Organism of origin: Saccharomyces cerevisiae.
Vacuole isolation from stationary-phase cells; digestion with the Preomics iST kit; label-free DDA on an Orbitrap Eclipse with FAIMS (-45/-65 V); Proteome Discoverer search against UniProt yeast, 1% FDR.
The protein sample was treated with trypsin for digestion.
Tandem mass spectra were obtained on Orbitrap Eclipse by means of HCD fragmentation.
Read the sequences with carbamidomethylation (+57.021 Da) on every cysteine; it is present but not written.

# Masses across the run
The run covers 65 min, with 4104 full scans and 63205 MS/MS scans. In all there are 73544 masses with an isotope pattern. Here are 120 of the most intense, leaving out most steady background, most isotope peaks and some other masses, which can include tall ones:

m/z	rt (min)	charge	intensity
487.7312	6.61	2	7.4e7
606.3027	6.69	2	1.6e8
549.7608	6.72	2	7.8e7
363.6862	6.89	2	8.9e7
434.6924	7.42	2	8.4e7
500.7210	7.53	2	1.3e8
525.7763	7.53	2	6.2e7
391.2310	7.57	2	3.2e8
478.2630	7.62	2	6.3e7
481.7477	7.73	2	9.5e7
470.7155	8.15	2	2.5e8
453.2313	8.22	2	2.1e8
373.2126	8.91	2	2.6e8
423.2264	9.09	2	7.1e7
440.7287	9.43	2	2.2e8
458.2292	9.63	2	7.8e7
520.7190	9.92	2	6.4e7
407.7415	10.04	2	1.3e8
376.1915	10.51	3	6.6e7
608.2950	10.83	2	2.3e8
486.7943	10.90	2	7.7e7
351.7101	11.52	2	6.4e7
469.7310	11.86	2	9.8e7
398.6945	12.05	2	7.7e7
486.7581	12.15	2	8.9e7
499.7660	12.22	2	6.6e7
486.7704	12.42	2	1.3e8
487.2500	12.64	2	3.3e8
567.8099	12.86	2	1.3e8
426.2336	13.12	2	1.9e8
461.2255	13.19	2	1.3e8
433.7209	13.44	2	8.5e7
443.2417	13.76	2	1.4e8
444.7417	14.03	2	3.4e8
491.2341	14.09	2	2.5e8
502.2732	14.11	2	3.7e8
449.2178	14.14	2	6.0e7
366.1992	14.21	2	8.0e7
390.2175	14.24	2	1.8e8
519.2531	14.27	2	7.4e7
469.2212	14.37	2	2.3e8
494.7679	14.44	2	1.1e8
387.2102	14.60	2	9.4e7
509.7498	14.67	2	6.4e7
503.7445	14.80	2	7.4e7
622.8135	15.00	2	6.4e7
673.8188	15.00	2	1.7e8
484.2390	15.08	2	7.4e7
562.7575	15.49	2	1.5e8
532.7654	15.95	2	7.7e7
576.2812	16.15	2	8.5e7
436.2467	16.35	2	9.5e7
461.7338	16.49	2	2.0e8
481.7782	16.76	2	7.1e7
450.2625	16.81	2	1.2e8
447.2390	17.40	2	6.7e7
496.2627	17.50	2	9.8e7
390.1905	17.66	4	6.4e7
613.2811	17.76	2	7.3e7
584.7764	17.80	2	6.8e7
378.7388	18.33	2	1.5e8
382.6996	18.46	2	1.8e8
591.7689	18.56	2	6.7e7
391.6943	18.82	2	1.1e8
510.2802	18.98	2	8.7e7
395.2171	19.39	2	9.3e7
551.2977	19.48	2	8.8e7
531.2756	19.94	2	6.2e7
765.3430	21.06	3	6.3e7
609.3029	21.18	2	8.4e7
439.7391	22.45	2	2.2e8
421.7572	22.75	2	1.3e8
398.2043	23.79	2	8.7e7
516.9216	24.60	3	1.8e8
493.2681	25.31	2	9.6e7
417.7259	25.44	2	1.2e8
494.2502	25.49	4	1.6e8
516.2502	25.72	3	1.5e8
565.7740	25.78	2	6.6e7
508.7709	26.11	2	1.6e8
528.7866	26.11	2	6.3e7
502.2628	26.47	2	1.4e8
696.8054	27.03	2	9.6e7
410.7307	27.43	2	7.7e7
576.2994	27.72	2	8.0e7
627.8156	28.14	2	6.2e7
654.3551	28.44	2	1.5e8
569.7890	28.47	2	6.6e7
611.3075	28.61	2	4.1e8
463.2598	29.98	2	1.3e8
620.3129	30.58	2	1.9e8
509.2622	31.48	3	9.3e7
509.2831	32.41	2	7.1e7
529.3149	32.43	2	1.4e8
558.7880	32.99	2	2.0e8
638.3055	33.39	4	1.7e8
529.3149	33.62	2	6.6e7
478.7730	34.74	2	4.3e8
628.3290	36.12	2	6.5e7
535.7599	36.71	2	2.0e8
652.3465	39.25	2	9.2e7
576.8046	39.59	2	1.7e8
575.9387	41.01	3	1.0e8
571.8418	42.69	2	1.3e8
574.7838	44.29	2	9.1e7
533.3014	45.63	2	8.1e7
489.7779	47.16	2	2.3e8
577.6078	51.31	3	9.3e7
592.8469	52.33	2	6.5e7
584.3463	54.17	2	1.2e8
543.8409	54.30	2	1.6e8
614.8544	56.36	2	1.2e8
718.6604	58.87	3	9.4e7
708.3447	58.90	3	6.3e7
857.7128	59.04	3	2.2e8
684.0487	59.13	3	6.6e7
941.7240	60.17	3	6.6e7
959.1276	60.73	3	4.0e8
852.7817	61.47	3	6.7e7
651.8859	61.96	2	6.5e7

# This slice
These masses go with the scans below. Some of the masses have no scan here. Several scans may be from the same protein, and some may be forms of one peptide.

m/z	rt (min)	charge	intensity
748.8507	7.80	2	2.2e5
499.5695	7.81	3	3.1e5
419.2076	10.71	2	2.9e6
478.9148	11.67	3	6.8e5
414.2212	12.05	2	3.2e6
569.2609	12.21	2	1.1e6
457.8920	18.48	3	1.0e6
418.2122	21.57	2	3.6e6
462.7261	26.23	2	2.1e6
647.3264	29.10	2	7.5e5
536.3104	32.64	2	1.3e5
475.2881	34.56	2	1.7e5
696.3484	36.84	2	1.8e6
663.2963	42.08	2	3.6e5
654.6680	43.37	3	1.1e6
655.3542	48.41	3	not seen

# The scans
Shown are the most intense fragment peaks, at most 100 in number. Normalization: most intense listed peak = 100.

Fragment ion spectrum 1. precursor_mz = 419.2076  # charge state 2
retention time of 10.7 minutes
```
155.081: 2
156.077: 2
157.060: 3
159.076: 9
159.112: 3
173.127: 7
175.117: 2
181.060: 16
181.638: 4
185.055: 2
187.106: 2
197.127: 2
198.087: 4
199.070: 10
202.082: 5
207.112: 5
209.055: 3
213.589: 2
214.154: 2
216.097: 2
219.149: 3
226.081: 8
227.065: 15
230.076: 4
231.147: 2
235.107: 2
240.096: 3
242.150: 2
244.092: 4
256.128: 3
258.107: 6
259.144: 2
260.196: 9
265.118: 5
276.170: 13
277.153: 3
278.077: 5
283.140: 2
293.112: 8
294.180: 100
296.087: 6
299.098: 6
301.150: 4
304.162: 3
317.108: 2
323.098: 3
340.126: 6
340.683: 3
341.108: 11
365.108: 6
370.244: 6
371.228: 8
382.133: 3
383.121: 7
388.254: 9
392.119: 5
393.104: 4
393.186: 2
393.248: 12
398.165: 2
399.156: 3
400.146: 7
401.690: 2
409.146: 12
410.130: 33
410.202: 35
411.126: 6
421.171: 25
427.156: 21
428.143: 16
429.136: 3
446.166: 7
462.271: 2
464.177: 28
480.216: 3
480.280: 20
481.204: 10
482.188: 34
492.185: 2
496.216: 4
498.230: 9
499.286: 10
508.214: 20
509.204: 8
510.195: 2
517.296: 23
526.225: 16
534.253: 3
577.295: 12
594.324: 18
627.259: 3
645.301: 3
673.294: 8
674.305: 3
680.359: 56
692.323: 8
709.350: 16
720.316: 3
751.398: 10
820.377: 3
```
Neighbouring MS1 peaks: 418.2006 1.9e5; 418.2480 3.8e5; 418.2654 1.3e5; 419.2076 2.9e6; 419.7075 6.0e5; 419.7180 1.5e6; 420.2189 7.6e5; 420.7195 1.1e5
Possible identities:
1. QDNSVFK - 0.99
From: Cell division control protein 3 (CDC3, P32457)
What each peak is: a2+ at 216.10 | b2-H2O+ at 226.08 | b2-NH3+ at 227.07 | b2+ at 244.09 | y2-H2O+ at 276.17 | y2-NH3+ at 277.15 | int(NSV-H2O) at 283.14 | y2+ at 294.18 | int(DNS-H2O) at 299.10 | int(NSV) at 301.15 | int(DNS) at 317.11 | b3-H2O+ at 340.13 | b3-NH3+ at 341.11 | y3+ at 393.25 | precursor-H2O++ at 410.20 | b4-H2O+ at 427.16 | b4-NH3+ at 428.14 | y4-H2O+ at 462.27 | y4+ at 480.28 | b5-H2O+ at 526.23 | y5-NH3+ at 577.30 | y5+ at 594.32 | b6-H2O+ at 673.29 | y6-NH3+ at 692.32 | y6+ at 709.35
Probably co-isolated: SAYEQIK, 2+, precursor 419.72. Ions: b2+ at 159.08 | y2+ at 260.20 | y3+ at 388.25 | y4+ at 517.30 | y5+ at 680.36 | y6+ at 751.40

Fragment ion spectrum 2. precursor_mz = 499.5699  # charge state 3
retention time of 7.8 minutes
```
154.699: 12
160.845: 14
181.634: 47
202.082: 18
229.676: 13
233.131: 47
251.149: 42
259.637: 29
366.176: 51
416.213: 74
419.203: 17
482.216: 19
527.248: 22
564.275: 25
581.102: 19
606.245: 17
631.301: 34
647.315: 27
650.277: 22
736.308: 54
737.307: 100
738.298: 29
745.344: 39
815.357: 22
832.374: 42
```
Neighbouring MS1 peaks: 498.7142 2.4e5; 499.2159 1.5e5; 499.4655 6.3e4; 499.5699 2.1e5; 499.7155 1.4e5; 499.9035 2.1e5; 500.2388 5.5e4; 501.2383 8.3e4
Possible identities:
1. IHDPTTSNSQGPDK - 0.99
From: Peptide methionine sulfoxide reductase (MXR1, P40029)
What each peak is: int(SN) at 202.08 | b2+ at 251.15 | b3+ at 366.18 | y4+ at 416.21 | y5-NH3+ at 527.25 | b5+ at 564.28 | y6+ at 631.30 | b6-H2O+ at 647.32 | y7+ at 745.34 | y8-NH3+ at 815.36 | y8+ at 832.37

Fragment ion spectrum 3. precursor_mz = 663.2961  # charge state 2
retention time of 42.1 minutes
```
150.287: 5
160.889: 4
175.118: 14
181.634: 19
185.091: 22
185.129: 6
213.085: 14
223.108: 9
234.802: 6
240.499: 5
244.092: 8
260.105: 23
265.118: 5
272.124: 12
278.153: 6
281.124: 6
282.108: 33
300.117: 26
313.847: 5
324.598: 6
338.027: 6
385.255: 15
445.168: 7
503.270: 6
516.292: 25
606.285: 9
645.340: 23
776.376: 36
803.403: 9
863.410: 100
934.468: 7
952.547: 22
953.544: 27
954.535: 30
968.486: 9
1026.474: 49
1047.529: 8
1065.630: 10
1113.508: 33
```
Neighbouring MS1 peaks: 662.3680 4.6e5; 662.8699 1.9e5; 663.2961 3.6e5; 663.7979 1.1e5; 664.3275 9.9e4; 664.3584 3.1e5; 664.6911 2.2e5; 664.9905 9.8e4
Possible identities:
1. DPSYSMEMPIR - 0.99
From: Trafficking protein particle complex subunit 23 (TRS23, Q03784)
What each peak is: y1+ at 175.12 | a2+ at 185.09 | b2+ at 213.09 | a3+ at 272.12 | b3-H2O+ at 282.11 | b3+ at 300.12 | y3+ at 385.26 | b4-H2O+ at 445.17 | y4+ at 516.29 | y5+ at 645.34 | y6+ at 776.38 | y7+ at 863.41 | y8+ at 1026.47 | y9+ at 1113.51

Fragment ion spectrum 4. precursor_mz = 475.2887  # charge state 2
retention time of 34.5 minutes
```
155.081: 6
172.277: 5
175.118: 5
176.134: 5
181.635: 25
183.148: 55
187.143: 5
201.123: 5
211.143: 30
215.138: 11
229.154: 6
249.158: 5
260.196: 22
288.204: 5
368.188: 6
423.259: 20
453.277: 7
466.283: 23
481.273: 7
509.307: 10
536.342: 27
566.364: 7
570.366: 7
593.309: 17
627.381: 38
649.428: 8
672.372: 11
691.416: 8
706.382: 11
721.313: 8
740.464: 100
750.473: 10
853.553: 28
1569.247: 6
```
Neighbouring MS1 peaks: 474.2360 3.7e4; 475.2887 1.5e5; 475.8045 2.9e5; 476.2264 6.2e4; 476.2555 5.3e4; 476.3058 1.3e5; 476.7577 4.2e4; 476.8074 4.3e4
Possible identities:
1. QATLLYLK - 0.99
From: E3 SUMO-protein ligase SIZ1 (SIZ1, Q04195)
What each peak is: y2+ at 260.20 | y3+ at 423.26 | precursor-H2O++ at 466.28 | b5-H2O+ at 509.31 | y4+ at 536.34 | y5+ at 649.43 | b6-H2O+ at 672.37 | y6+ at 750.47

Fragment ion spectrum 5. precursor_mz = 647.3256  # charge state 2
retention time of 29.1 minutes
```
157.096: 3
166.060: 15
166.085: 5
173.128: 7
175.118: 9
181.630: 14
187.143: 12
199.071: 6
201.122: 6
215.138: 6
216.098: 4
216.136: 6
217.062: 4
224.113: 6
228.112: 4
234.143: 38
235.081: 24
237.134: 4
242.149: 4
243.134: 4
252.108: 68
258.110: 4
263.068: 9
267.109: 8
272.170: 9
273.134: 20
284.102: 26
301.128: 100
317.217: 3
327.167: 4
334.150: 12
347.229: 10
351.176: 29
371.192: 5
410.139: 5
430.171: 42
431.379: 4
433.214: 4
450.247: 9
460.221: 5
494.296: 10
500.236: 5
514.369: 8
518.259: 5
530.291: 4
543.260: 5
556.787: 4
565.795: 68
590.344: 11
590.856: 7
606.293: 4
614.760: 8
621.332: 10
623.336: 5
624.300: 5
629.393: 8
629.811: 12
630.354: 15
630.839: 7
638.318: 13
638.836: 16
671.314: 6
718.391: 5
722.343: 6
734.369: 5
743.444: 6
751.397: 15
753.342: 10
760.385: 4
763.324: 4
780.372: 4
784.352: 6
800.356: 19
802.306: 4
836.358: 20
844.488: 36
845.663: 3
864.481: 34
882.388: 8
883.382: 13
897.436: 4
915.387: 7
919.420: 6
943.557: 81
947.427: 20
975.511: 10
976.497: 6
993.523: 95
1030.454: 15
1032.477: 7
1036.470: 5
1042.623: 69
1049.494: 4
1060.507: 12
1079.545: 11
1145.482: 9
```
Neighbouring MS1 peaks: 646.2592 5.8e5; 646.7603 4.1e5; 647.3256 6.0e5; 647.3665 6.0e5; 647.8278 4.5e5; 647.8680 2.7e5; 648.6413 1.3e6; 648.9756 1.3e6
Possible identities:
1. YHELQEFISK - 0.99
From: Protein transport protein SEC39 (SEC39, Q12745)
What each peak is: int(IS-CO) at 173.13 | int(IS) at 201.12 | int(EL-CO) at 215.14 | y2-H2O+ at 216.14 | y2+ at 234.14 | int(LQ) at 242.15 | int(EL) at 243.13 | int(QE) at 258.11 | int(HE) at 267.11 | a2+ at 273.13 | b2+ at 301.13 | y3+ at 347.23 | int(ELQ) at 371.19 | b3+ at 430.17 | y4+ at 494.30 | int(ELQE) at 500.24 | int(LQEF) at 518.26 | b4+ at 543.26 | y9-H2O++ at 556.79 | y9++ at 565.80 | y5+ at 623.34 | precursor-H2O++ at 638.32 | b5+ at 671.31 | y6-NH3+ at 734.37 | y6+ at 751.40 | b6+ at 800.36 | y7+ at 864.48 | b7+ at 947.43 | y8-H2O+ at 975.51 | y8-NH3+ at 976.50 | y8+ at 993.52 | b8+ at 1060.51
Probably co-isolated: NHVVTNDLLLR, 2+, precursor 647.37. Ions: y1+ at 175.12 | b2+ at 252.11 | b3+ at 351.18 | b4+ at 450.25 | y4+ at 514.37 | y5+ at 629.39 | y6+ at 743.44 | y7+ at 844.49 | y8+ at 943.56 | y9+ at 1042.62

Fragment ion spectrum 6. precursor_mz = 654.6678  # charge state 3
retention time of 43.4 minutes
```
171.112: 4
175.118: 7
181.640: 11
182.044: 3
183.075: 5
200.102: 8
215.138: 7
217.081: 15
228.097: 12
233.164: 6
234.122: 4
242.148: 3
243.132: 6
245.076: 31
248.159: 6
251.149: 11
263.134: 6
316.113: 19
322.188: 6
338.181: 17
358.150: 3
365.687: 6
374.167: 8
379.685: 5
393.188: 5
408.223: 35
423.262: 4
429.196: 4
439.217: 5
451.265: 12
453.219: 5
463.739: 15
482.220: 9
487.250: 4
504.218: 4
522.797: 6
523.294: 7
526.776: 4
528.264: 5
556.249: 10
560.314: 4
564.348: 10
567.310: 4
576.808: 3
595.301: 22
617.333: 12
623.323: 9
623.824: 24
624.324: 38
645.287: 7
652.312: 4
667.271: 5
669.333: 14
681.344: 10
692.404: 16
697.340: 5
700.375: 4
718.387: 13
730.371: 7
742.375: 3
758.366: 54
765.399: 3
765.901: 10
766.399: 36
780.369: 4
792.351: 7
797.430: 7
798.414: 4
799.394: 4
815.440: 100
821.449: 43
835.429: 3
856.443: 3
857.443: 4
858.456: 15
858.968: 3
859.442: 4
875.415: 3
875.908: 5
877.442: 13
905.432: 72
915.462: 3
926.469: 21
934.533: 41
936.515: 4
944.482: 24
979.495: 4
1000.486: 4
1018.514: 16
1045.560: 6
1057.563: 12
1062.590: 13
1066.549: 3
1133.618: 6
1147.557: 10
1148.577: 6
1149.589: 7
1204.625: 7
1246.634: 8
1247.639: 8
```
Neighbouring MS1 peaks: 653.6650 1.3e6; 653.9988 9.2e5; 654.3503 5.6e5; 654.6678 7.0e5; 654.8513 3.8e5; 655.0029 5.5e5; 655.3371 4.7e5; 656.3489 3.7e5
Possible identities:
1. IHACLYFIEPTGHYLK - 0.99
From: Cell division control protein 3 (CDC3, P32457)
What each peak is: int(IE-CO) at 215.14 | int(IE) at 243.13 | b2+ at 251.15 | b3+ at 322.19 | int(GHY) at 358.15 | b6++ at 379.69 | int(PTGH) at 393.19 | y7++ at 408.22 | y3+ at 423.26 | b7++ at 453.22 | y8-H2O++ at 463.74 | b4+ at 482.22 | int(FIEP) at 487.25 | int(PTGHY) at 556.25 | y4+ at 560.31 | a5+ at 567.31 | b5+ at 595.30 | int(PTGHYL) at 669.33 | y6-H2O+ at 700.38 | y6+ at 718.39 | a6+ at 730.37 | b6+ at 758.37 | y7-H2O+ at 797.43 | y7-NH3+ at 798.41 | y7+ at 815.44 | a7+ at 877.44 | b7+ at 905.43 | y8-H2O+ at 926.47 | y8+ at 944.48 | b8+ at 1018.51 | y9+ at 1057.56 | b9+ at 1147.56 | y10+ at 1204.63

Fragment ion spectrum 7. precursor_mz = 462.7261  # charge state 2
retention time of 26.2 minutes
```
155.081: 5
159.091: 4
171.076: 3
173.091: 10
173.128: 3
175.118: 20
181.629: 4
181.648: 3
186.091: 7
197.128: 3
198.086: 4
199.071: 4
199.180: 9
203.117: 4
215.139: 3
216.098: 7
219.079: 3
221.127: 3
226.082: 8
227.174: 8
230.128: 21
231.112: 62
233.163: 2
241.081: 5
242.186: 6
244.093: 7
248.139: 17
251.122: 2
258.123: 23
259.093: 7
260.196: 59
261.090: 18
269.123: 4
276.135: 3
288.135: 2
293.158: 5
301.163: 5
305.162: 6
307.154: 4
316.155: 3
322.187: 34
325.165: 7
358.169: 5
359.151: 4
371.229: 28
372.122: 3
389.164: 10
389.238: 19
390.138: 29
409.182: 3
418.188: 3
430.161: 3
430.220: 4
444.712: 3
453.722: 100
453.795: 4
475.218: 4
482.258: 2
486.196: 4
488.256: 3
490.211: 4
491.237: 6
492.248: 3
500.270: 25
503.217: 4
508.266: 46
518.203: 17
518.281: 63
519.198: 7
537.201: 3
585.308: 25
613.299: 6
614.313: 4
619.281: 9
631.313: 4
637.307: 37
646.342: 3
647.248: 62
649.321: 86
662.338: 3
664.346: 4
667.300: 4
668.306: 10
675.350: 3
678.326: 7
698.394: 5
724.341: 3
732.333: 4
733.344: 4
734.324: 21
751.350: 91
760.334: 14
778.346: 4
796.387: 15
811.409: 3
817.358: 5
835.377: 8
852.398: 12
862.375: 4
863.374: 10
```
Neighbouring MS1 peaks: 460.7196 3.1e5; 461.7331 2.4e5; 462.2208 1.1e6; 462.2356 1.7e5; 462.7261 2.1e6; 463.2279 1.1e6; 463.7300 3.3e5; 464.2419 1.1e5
Possible identities:
1. QFMEELK - 0.99
From: Cell division control protein 3 (CDC3, P32457)
What each peak is: int(EE-H2O) at 241.08 | y2-H2O+ at 242.19 | a2+ at 248.14 | b2-H2O+ at 258.12 | int(EE) at 259.09 | y2+ at 260.20 | int(ME) at 261.09 | b2+ at 276.14 | y5++ at 325.17 | y3-H2O+ at 371.23 | b3-H2O+ at 389.16 | y3+ at 389.24 | precursor-H2O++ at 453.72 | y4-H2O+ at 500.27 | int(MEEL) at 503.22 | b4-H2O+ at 518.20 | y4+ at 518.28 | int(FMEE) at 537.20 | y5-H2O+ at 631.31 | b5-H2O+ at 647.25 | y5+ at 649.32 | b6-H2O+ at 760.33 | b6+ at 778.35 | y6+ at 796.39

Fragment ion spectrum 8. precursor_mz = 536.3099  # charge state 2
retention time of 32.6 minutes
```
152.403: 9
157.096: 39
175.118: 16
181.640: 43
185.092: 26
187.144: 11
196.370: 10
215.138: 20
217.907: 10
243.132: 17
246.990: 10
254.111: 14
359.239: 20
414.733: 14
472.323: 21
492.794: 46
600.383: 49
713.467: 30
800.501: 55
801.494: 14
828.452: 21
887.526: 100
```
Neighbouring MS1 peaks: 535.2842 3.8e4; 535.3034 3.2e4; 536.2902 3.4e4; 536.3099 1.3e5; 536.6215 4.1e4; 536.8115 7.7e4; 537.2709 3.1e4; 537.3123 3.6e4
Possible identities:
1. SPSSLQIALR - 0.99
From: Small ribosomal subunit protein mS47 (EHD3, P28817)
What each peak is: a2+ at 157.10 | y1+ at 175.12 | b2+ at 185.09 | b3-H2O+ at 254.11 | y3+ at 359.24 | y4+ at 472.32 | y9++ at 492.79 | y5+ at 600.38 | y6+ at 713.47 | y7+ at 800.50 | y8+ at 887.53

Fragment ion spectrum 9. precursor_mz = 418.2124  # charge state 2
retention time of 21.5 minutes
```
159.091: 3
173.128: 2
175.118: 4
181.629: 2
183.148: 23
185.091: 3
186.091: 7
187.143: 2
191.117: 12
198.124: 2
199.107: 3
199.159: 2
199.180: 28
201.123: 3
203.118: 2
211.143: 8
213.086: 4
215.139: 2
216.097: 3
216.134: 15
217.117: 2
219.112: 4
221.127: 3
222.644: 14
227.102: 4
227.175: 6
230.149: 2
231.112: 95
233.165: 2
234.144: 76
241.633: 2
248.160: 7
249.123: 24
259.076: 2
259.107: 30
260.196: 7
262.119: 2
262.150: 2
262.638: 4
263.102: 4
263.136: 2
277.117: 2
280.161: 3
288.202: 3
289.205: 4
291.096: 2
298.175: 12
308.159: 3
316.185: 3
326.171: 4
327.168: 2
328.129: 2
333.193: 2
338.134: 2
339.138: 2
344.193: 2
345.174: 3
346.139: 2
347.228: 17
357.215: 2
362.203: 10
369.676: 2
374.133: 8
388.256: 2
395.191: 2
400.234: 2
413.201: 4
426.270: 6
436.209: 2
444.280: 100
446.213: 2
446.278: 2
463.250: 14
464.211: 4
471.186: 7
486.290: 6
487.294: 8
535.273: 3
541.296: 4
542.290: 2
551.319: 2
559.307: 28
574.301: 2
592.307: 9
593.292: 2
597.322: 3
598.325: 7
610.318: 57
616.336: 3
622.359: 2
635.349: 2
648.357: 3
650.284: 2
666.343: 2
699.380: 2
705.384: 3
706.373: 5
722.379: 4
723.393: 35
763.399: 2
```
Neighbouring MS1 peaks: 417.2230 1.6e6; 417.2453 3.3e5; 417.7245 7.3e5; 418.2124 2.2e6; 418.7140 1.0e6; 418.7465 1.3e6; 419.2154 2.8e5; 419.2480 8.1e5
Possible identities:
1. EFDPISK - 0.95
From: Cell division control protein 3 (CDC3, P32457)
What each peak is: int(IS-CO) at 173.13 | int(PI-CO) at 183.15 | int(DP-CO) at 185.09 | int(IS) at 201.12 | int(PI) at 211.14 | int(DP) at 213.09 | y2-H2O+ at 216.13 | y2-NH3+ at 217.12 | y4++ at 222.64 | y2+ at 234.14 | a2+ at 249.12 | b2-H2O+ at 259.11 | int(FD) at 263.10 | b2+ at 277.12 | y5++ at 280.16 | int(PIS) at 298.18 | int(DPI) at 326.17 | y6-NH3++ at 345.17 | y3+ at 347.23 | b3-H2O+ at 374.13 | int(DPIS) at 413.20 | y4-H2O+ at 426.27 | y4+ at 444.28 | b4-H2O+ at 471.19 | y5-H2O+ at 541.30 | y5+ at 559.31 | y6+ at 706.37

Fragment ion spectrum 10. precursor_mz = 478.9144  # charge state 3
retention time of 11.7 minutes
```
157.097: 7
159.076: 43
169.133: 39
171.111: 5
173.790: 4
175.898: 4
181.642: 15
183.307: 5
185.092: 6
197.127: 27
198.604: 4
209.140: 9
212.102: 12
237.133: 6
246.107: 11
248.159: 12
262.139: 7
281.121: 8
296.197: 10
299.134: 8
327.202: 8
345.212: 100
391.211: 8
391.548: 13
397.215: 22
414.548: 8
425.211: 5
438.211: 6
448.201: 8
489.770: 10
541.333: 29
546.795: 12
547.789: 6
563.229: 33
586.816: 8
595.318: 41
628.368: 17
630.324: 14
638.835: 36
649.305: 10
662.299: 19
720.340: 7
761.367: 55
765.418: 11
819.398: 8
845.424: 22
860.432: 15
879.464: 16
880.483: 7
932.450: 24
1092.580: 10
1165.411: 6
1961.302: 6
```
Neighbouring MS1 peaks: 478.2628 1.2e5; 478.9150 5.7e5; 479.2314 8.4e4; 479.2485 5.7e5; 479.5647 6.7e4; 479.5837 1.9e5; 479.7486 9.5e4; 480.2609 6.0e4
Possible identities:
1. SASPNVNHSPVPTK - 0.99
From: Cell division control protein 3 (CDC3, P32457)
What each peak is: int(SP-CO) at 157.10 | b2+ at 159.08 | int(PV-CO) at 169.13 | int(SP) at 185.09 | int(PV) at 197.13 | int(PN) at 212.10 | b3+ at 246.11 | y2+ at 248.16 | int(SPN-H2O) at 281.12 | int(SPN) at 299.13 | y3-H2O+ at 327.20 | y3+ at 345.21 | y11+++ at 397.22 | int(PNVN) at 425.21 | y9++ at 489.77 | y5+ at 541.33 | y10++ at 546.80 | y11++ at 595.32 | y6+ at 628.37 | y12-NH3++ at 630.32 | y12++ at 638.84 | int(PNVNHS) at 649.31 | y7+ at 765.42 | y8+ at 879.46 | y10+ at 1092.58

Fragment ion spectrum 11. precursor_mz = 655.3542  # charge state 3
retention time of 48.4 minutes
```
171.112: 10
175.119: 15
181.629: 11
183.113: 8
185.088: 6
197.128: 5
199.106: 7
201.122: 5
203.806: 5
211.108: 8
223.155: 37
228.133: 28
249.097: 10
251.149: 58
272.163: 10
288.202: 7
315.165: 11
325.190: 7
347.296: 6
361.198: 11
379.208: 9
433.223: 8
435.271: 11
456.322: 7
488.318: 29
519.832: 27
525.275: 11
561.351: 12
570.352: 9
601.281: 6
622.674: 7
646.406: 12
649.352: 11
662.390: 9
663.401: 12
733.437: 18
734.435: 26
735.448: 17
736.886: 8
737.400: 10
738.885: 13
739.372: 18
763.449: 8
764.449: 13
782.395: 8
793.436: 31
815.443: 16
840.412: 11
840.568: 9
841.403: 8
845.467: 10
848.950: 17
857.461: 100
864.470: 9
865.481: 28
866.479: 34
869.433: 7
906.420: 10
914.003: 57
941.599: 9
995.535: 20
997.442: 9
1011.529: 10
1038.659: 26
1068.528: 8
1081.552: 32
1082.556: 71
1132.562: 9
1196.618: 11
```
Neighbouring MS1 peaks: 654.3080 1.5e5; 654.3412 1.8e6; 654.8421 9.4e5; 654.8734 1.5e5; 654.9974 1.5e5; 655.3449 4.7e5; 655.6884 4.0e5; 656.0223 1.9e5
Possible identities:
1. HLQLAIRGDDELDSLIR - 0.99
From: Histone H2A.Z (HTZ1, Q12692)
What each peak is: y1+ at 175.12 | a2+ at 223.16 | b2+ at 251.15 | y2+ at 288.20 | b3-H2O+ at 361.20 | b3+ at 379.21 | y4+ at 488.32 | precursor-H2O+++ at 649.35 | y13++ at 736.89 | b13++ at 738.89 | b14++ at 782.40 | y14++ at 793.44 | y7+ at 845.47 | y15-NH3++ at 848.95 | y15++ at 857.46 | y16++ at 914.00 | y10+ at 1132.56

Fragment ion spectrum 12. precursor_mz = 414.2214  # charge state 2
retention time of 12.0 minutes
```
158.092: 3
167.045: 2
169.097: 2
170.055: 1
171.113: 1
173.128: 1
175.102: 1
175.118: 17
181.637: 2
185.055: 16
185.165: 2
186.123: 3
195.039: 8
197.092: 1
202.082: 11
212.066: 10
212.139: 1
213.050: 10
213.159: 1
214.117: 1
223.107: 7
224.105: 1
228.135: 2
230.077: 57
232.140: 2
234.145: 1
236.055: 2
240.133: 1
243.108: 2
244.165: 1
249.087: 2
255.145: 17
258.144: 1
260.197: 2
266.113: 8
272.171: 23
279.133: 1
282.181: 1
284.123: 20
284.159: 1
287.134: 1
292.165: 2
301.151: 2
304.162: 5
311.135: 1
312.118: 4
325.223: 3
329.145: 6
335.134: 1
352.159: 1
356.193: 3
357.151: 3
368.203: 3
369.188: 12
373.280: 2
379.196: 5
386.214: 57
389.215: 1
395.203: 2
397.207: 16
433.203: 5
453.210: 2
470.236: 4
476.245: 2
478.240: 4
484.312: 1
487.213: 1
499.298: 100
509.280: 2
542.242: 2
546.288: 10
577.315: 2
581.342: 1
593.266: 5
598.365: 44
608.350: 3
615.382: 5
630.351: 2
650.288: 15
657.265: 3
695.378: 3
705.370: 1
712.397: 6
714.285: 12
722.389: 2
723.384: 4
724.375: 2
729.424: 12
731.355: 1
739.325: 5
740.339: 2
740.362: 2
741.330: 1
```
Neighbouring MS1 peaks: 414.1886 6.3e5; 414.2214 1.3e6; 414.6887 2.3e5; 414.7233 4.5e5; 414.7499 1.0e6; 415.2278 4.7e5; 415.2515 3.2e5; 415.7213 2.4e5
Possible identities:
1. DNVINPR - 0.99
From: GTP-binding protein GTR2 (GTR2, P53290)
What each peak is: y1-NH3+ at 158.09 | y1+ at 175.12 | int(VI-CO) at 185.17 | int(NV-CO) at 186.12 | a2+ at 202.08 | b2-H2O+ at 212.07 | b2-NH3+ at 213.05 | int(VI) at 213.16 | int(NV) at 214.12 | int(IN) at 228.14 | b2+ at 230.08 | y2-NH3+ at 255.15 | y2+ at 272.17 | a3+ at 301.15 | b3-H2O+ at 311.14 | b3-NH3+ at 312.12 | b3+ at 329.15 | y3-H2O+ at 368.20 | y3-NH3+ at 369.19 | y3+ at 386.21 | y4+ at 499.30 | y5-NH3+ at 581.34 | y5+ at 598.37 | y6-NH3+ at 695.38

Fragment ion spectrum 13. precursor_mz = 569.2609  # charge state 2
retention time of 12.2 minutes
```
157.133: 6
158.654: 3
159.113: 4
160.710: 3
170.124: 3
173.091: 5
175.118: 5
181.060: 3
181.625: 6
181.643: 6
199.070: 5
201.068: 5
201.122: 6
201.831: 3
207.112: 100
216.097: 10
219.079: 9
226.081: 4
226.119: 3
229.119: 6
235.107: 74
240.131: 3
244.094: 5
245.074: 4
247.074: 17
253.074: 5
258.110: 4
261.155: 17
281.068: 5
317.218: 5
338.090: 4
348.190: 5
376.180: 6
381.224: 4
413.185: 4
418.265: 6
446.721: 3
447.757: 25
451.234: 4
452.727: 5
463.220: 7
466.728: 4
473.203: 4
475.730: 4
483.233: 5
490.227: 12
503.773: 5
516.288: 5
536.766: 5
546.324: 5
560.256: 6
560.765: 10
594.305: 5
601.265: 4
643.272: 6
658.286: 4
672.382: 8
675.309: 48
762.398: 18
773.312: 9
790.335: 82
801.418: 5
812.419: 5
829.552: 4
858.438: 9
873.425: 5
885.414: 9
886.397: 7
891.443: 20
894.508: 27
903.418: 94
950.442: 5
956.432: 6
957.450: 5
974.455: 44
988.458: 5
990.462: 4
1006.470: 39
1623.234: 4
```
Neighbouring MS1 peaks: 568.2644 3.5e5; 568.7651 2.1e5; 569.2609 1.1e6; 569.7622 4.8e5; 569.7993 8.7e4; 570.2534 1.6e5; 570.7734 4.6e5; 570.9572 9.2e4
Possible identities:
1. YALDGQNDNK - 0.99
From: Protein transport protein SEC39 (SEC39, Q12745)
What each peak is: int(LD-CO) at 201.12 | a2+ at 207.11 | int(LD) at 229.12 | b2+ at 235.11 | y2+ at 261.16 | b3+ at 348.19 | y3+ at 376.18 | b4+ at 463.22 | y4-NH3+ at 473.20 | y4+ at 490.23 | precursor-H2O++ at 560.26 | y5-NH3+ at 601.27 | y6-NH3+ at 658.29 | y6+ at 675.31 | y7-NH3+ at 773.31 | y7+ at 790.34 | y8-H2O+ at 885.41 | y8-NH3+ at 886.40 | y8+ at 903.42 | y9-H2O+ at 956.43 | y9+ at 974.46

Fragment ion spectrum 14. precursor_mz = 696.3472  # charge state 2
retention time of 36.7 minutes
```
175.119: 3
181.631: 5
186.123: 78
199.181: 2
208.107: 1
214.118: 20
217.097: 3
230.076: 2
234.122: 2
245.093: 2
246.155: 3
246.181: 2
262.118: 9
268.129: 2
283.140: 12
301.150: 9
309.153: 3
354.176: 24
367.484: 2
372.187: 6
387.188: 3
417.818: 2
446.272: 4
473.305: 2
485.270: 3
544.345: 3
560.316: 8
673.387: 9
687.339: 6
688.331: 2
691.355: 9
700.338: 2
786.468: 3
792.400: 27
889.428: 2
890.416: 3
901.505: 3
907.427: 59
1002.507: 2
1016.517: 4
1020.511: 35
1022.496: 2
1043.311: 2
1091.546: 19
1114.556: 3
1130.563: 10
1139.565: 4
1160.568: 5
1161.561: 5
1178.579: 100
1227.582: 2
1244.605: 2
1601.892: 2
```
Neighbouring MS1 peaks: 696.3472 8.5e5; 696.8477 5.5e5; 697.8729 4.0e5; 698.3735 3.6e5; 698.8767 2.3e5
Possible identities:
1. FNNDDIEANLVK - 0.90
From: Cell division control protein 3 (CDC3, P32457)
What each peak is: a2+ at 234.12 | b2-NH3+ at 245.09 | y2+ at 246.18 | b2+ at 262.12 | y4+ at 473.31 | y5+ at 544.35 | y6+ at 673.39 | precursor-H2O++ at 687.34 | y7+ at 786.47 | y8+ at 901.51 | y9+ at 1016.52 | y10+ at 1130.56 | y11+ at 1244.61

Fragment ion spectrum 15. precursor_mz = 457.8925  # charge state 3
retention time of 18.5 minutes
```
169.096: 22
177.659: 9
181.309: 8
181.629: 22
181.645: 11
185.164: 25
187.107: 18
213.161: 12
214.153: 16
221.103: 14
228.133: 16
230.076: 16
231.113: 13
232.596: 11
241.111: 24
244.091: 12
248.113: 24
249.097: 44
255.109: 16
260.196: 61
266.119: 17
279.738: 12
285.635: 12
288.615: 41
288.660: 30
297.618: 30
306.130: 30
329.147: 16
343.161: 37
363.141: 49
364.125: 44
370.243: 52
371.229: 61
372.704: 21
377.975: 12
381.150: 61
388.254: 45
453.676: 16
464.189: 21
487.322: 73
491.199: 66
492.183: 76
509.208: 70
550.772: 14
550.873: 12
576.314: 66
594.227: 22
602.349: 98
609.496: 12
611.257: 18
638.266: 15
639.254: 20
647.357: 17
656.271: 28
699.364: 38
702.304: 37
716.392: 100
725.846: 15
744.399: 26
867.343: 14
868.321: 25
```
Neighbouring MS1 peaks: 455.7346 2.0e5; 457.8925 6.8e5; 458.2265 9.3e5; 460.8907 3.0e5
Possible identities:
1. QHDQFNDVQIK - 0.99
From: Cell division control protein 3 (CDC3, P32457)
What each peak is: int(VQ) at 228.13 | int(ND) at 230.08 | int(DQ) at 244.09 | b2-H2O+ at 248.11 | b2-NH3+ at 249.10 | b4++ at 255.11 | y2+ at 260.20 | int(NDV) at 329.15 | int(DVQ) at 343.16 | b3-H2O+ at 363.14 | b3-NH3+ at 364.13 | y3-H2O+ at 370.24 | y3-NH3+ at 371.23 | b3+ at 381.15 | y3+ at 388.25 | y4+ at 487.32 | b4-H2O+ at 491.20 | b4-NH3+ at 492.18 | b4+ at 509.21 | y5+ at 602.35 | b5-H2O+ at 638.27 | b5-NH3+ at 639.25 | b5+ at 656.27 | y6-NH3+ at 699.36 | y6+ at 716.39 | b7-H2O+ at 867.34 | b7-NH3+ at 868.32

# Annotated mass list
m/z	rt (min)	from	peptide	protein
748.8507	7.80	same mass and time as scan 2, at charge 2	IHDPTTSNSQGPDK	MXR1
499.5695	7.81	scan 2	IHDPTTSNSQGPDK	MXR1
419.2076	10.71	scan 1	QDNSVFK	CDC3
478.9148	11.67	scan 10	SASPNVNHSPVPTK	CDC3
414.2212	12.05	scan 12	DNVINPR	GTR2
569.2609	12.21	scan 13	YALDGQNDNK	SEC39
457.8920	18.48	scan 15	QHDQFNDVQIK	CDC3
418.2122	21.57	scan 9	EFDPISK	CDC3
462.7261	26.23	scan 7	QFMEELK	CDC3
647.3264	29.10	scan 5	YHELQEFISK	SEC39
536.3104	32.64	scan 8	SPSSLQIALR	EHD3
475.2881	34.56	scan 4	QATLLYLK	SIZ1
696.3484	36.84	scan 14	FNNDDIEANLVK	CDC3
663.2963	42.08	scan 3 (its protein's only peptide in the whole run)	DPSYSMEMPIR	TRS23 (rests on one peptide)
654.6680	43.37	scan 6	IHACLYFIEPTGHYLK	CDC3
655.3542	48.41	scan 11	HLQLAIRGDDELDSLIR	HTZ1

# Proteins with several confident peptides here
- Scans 1, 6, 7, 9, 10, 14 and 15: 7 peptides of Cell division control protein 3 (CDC3, P32457). These scans cover residues 20-30, 140-151, 250-265, 387-393, 416-429 and 501-514 of its 520 residues.
- Scans 5 and 13: 2 peptides of Protein transport protein SEC39 (SEC39, Q12745). These scans cover residues 101-110 and 683-692 of its 709 residues.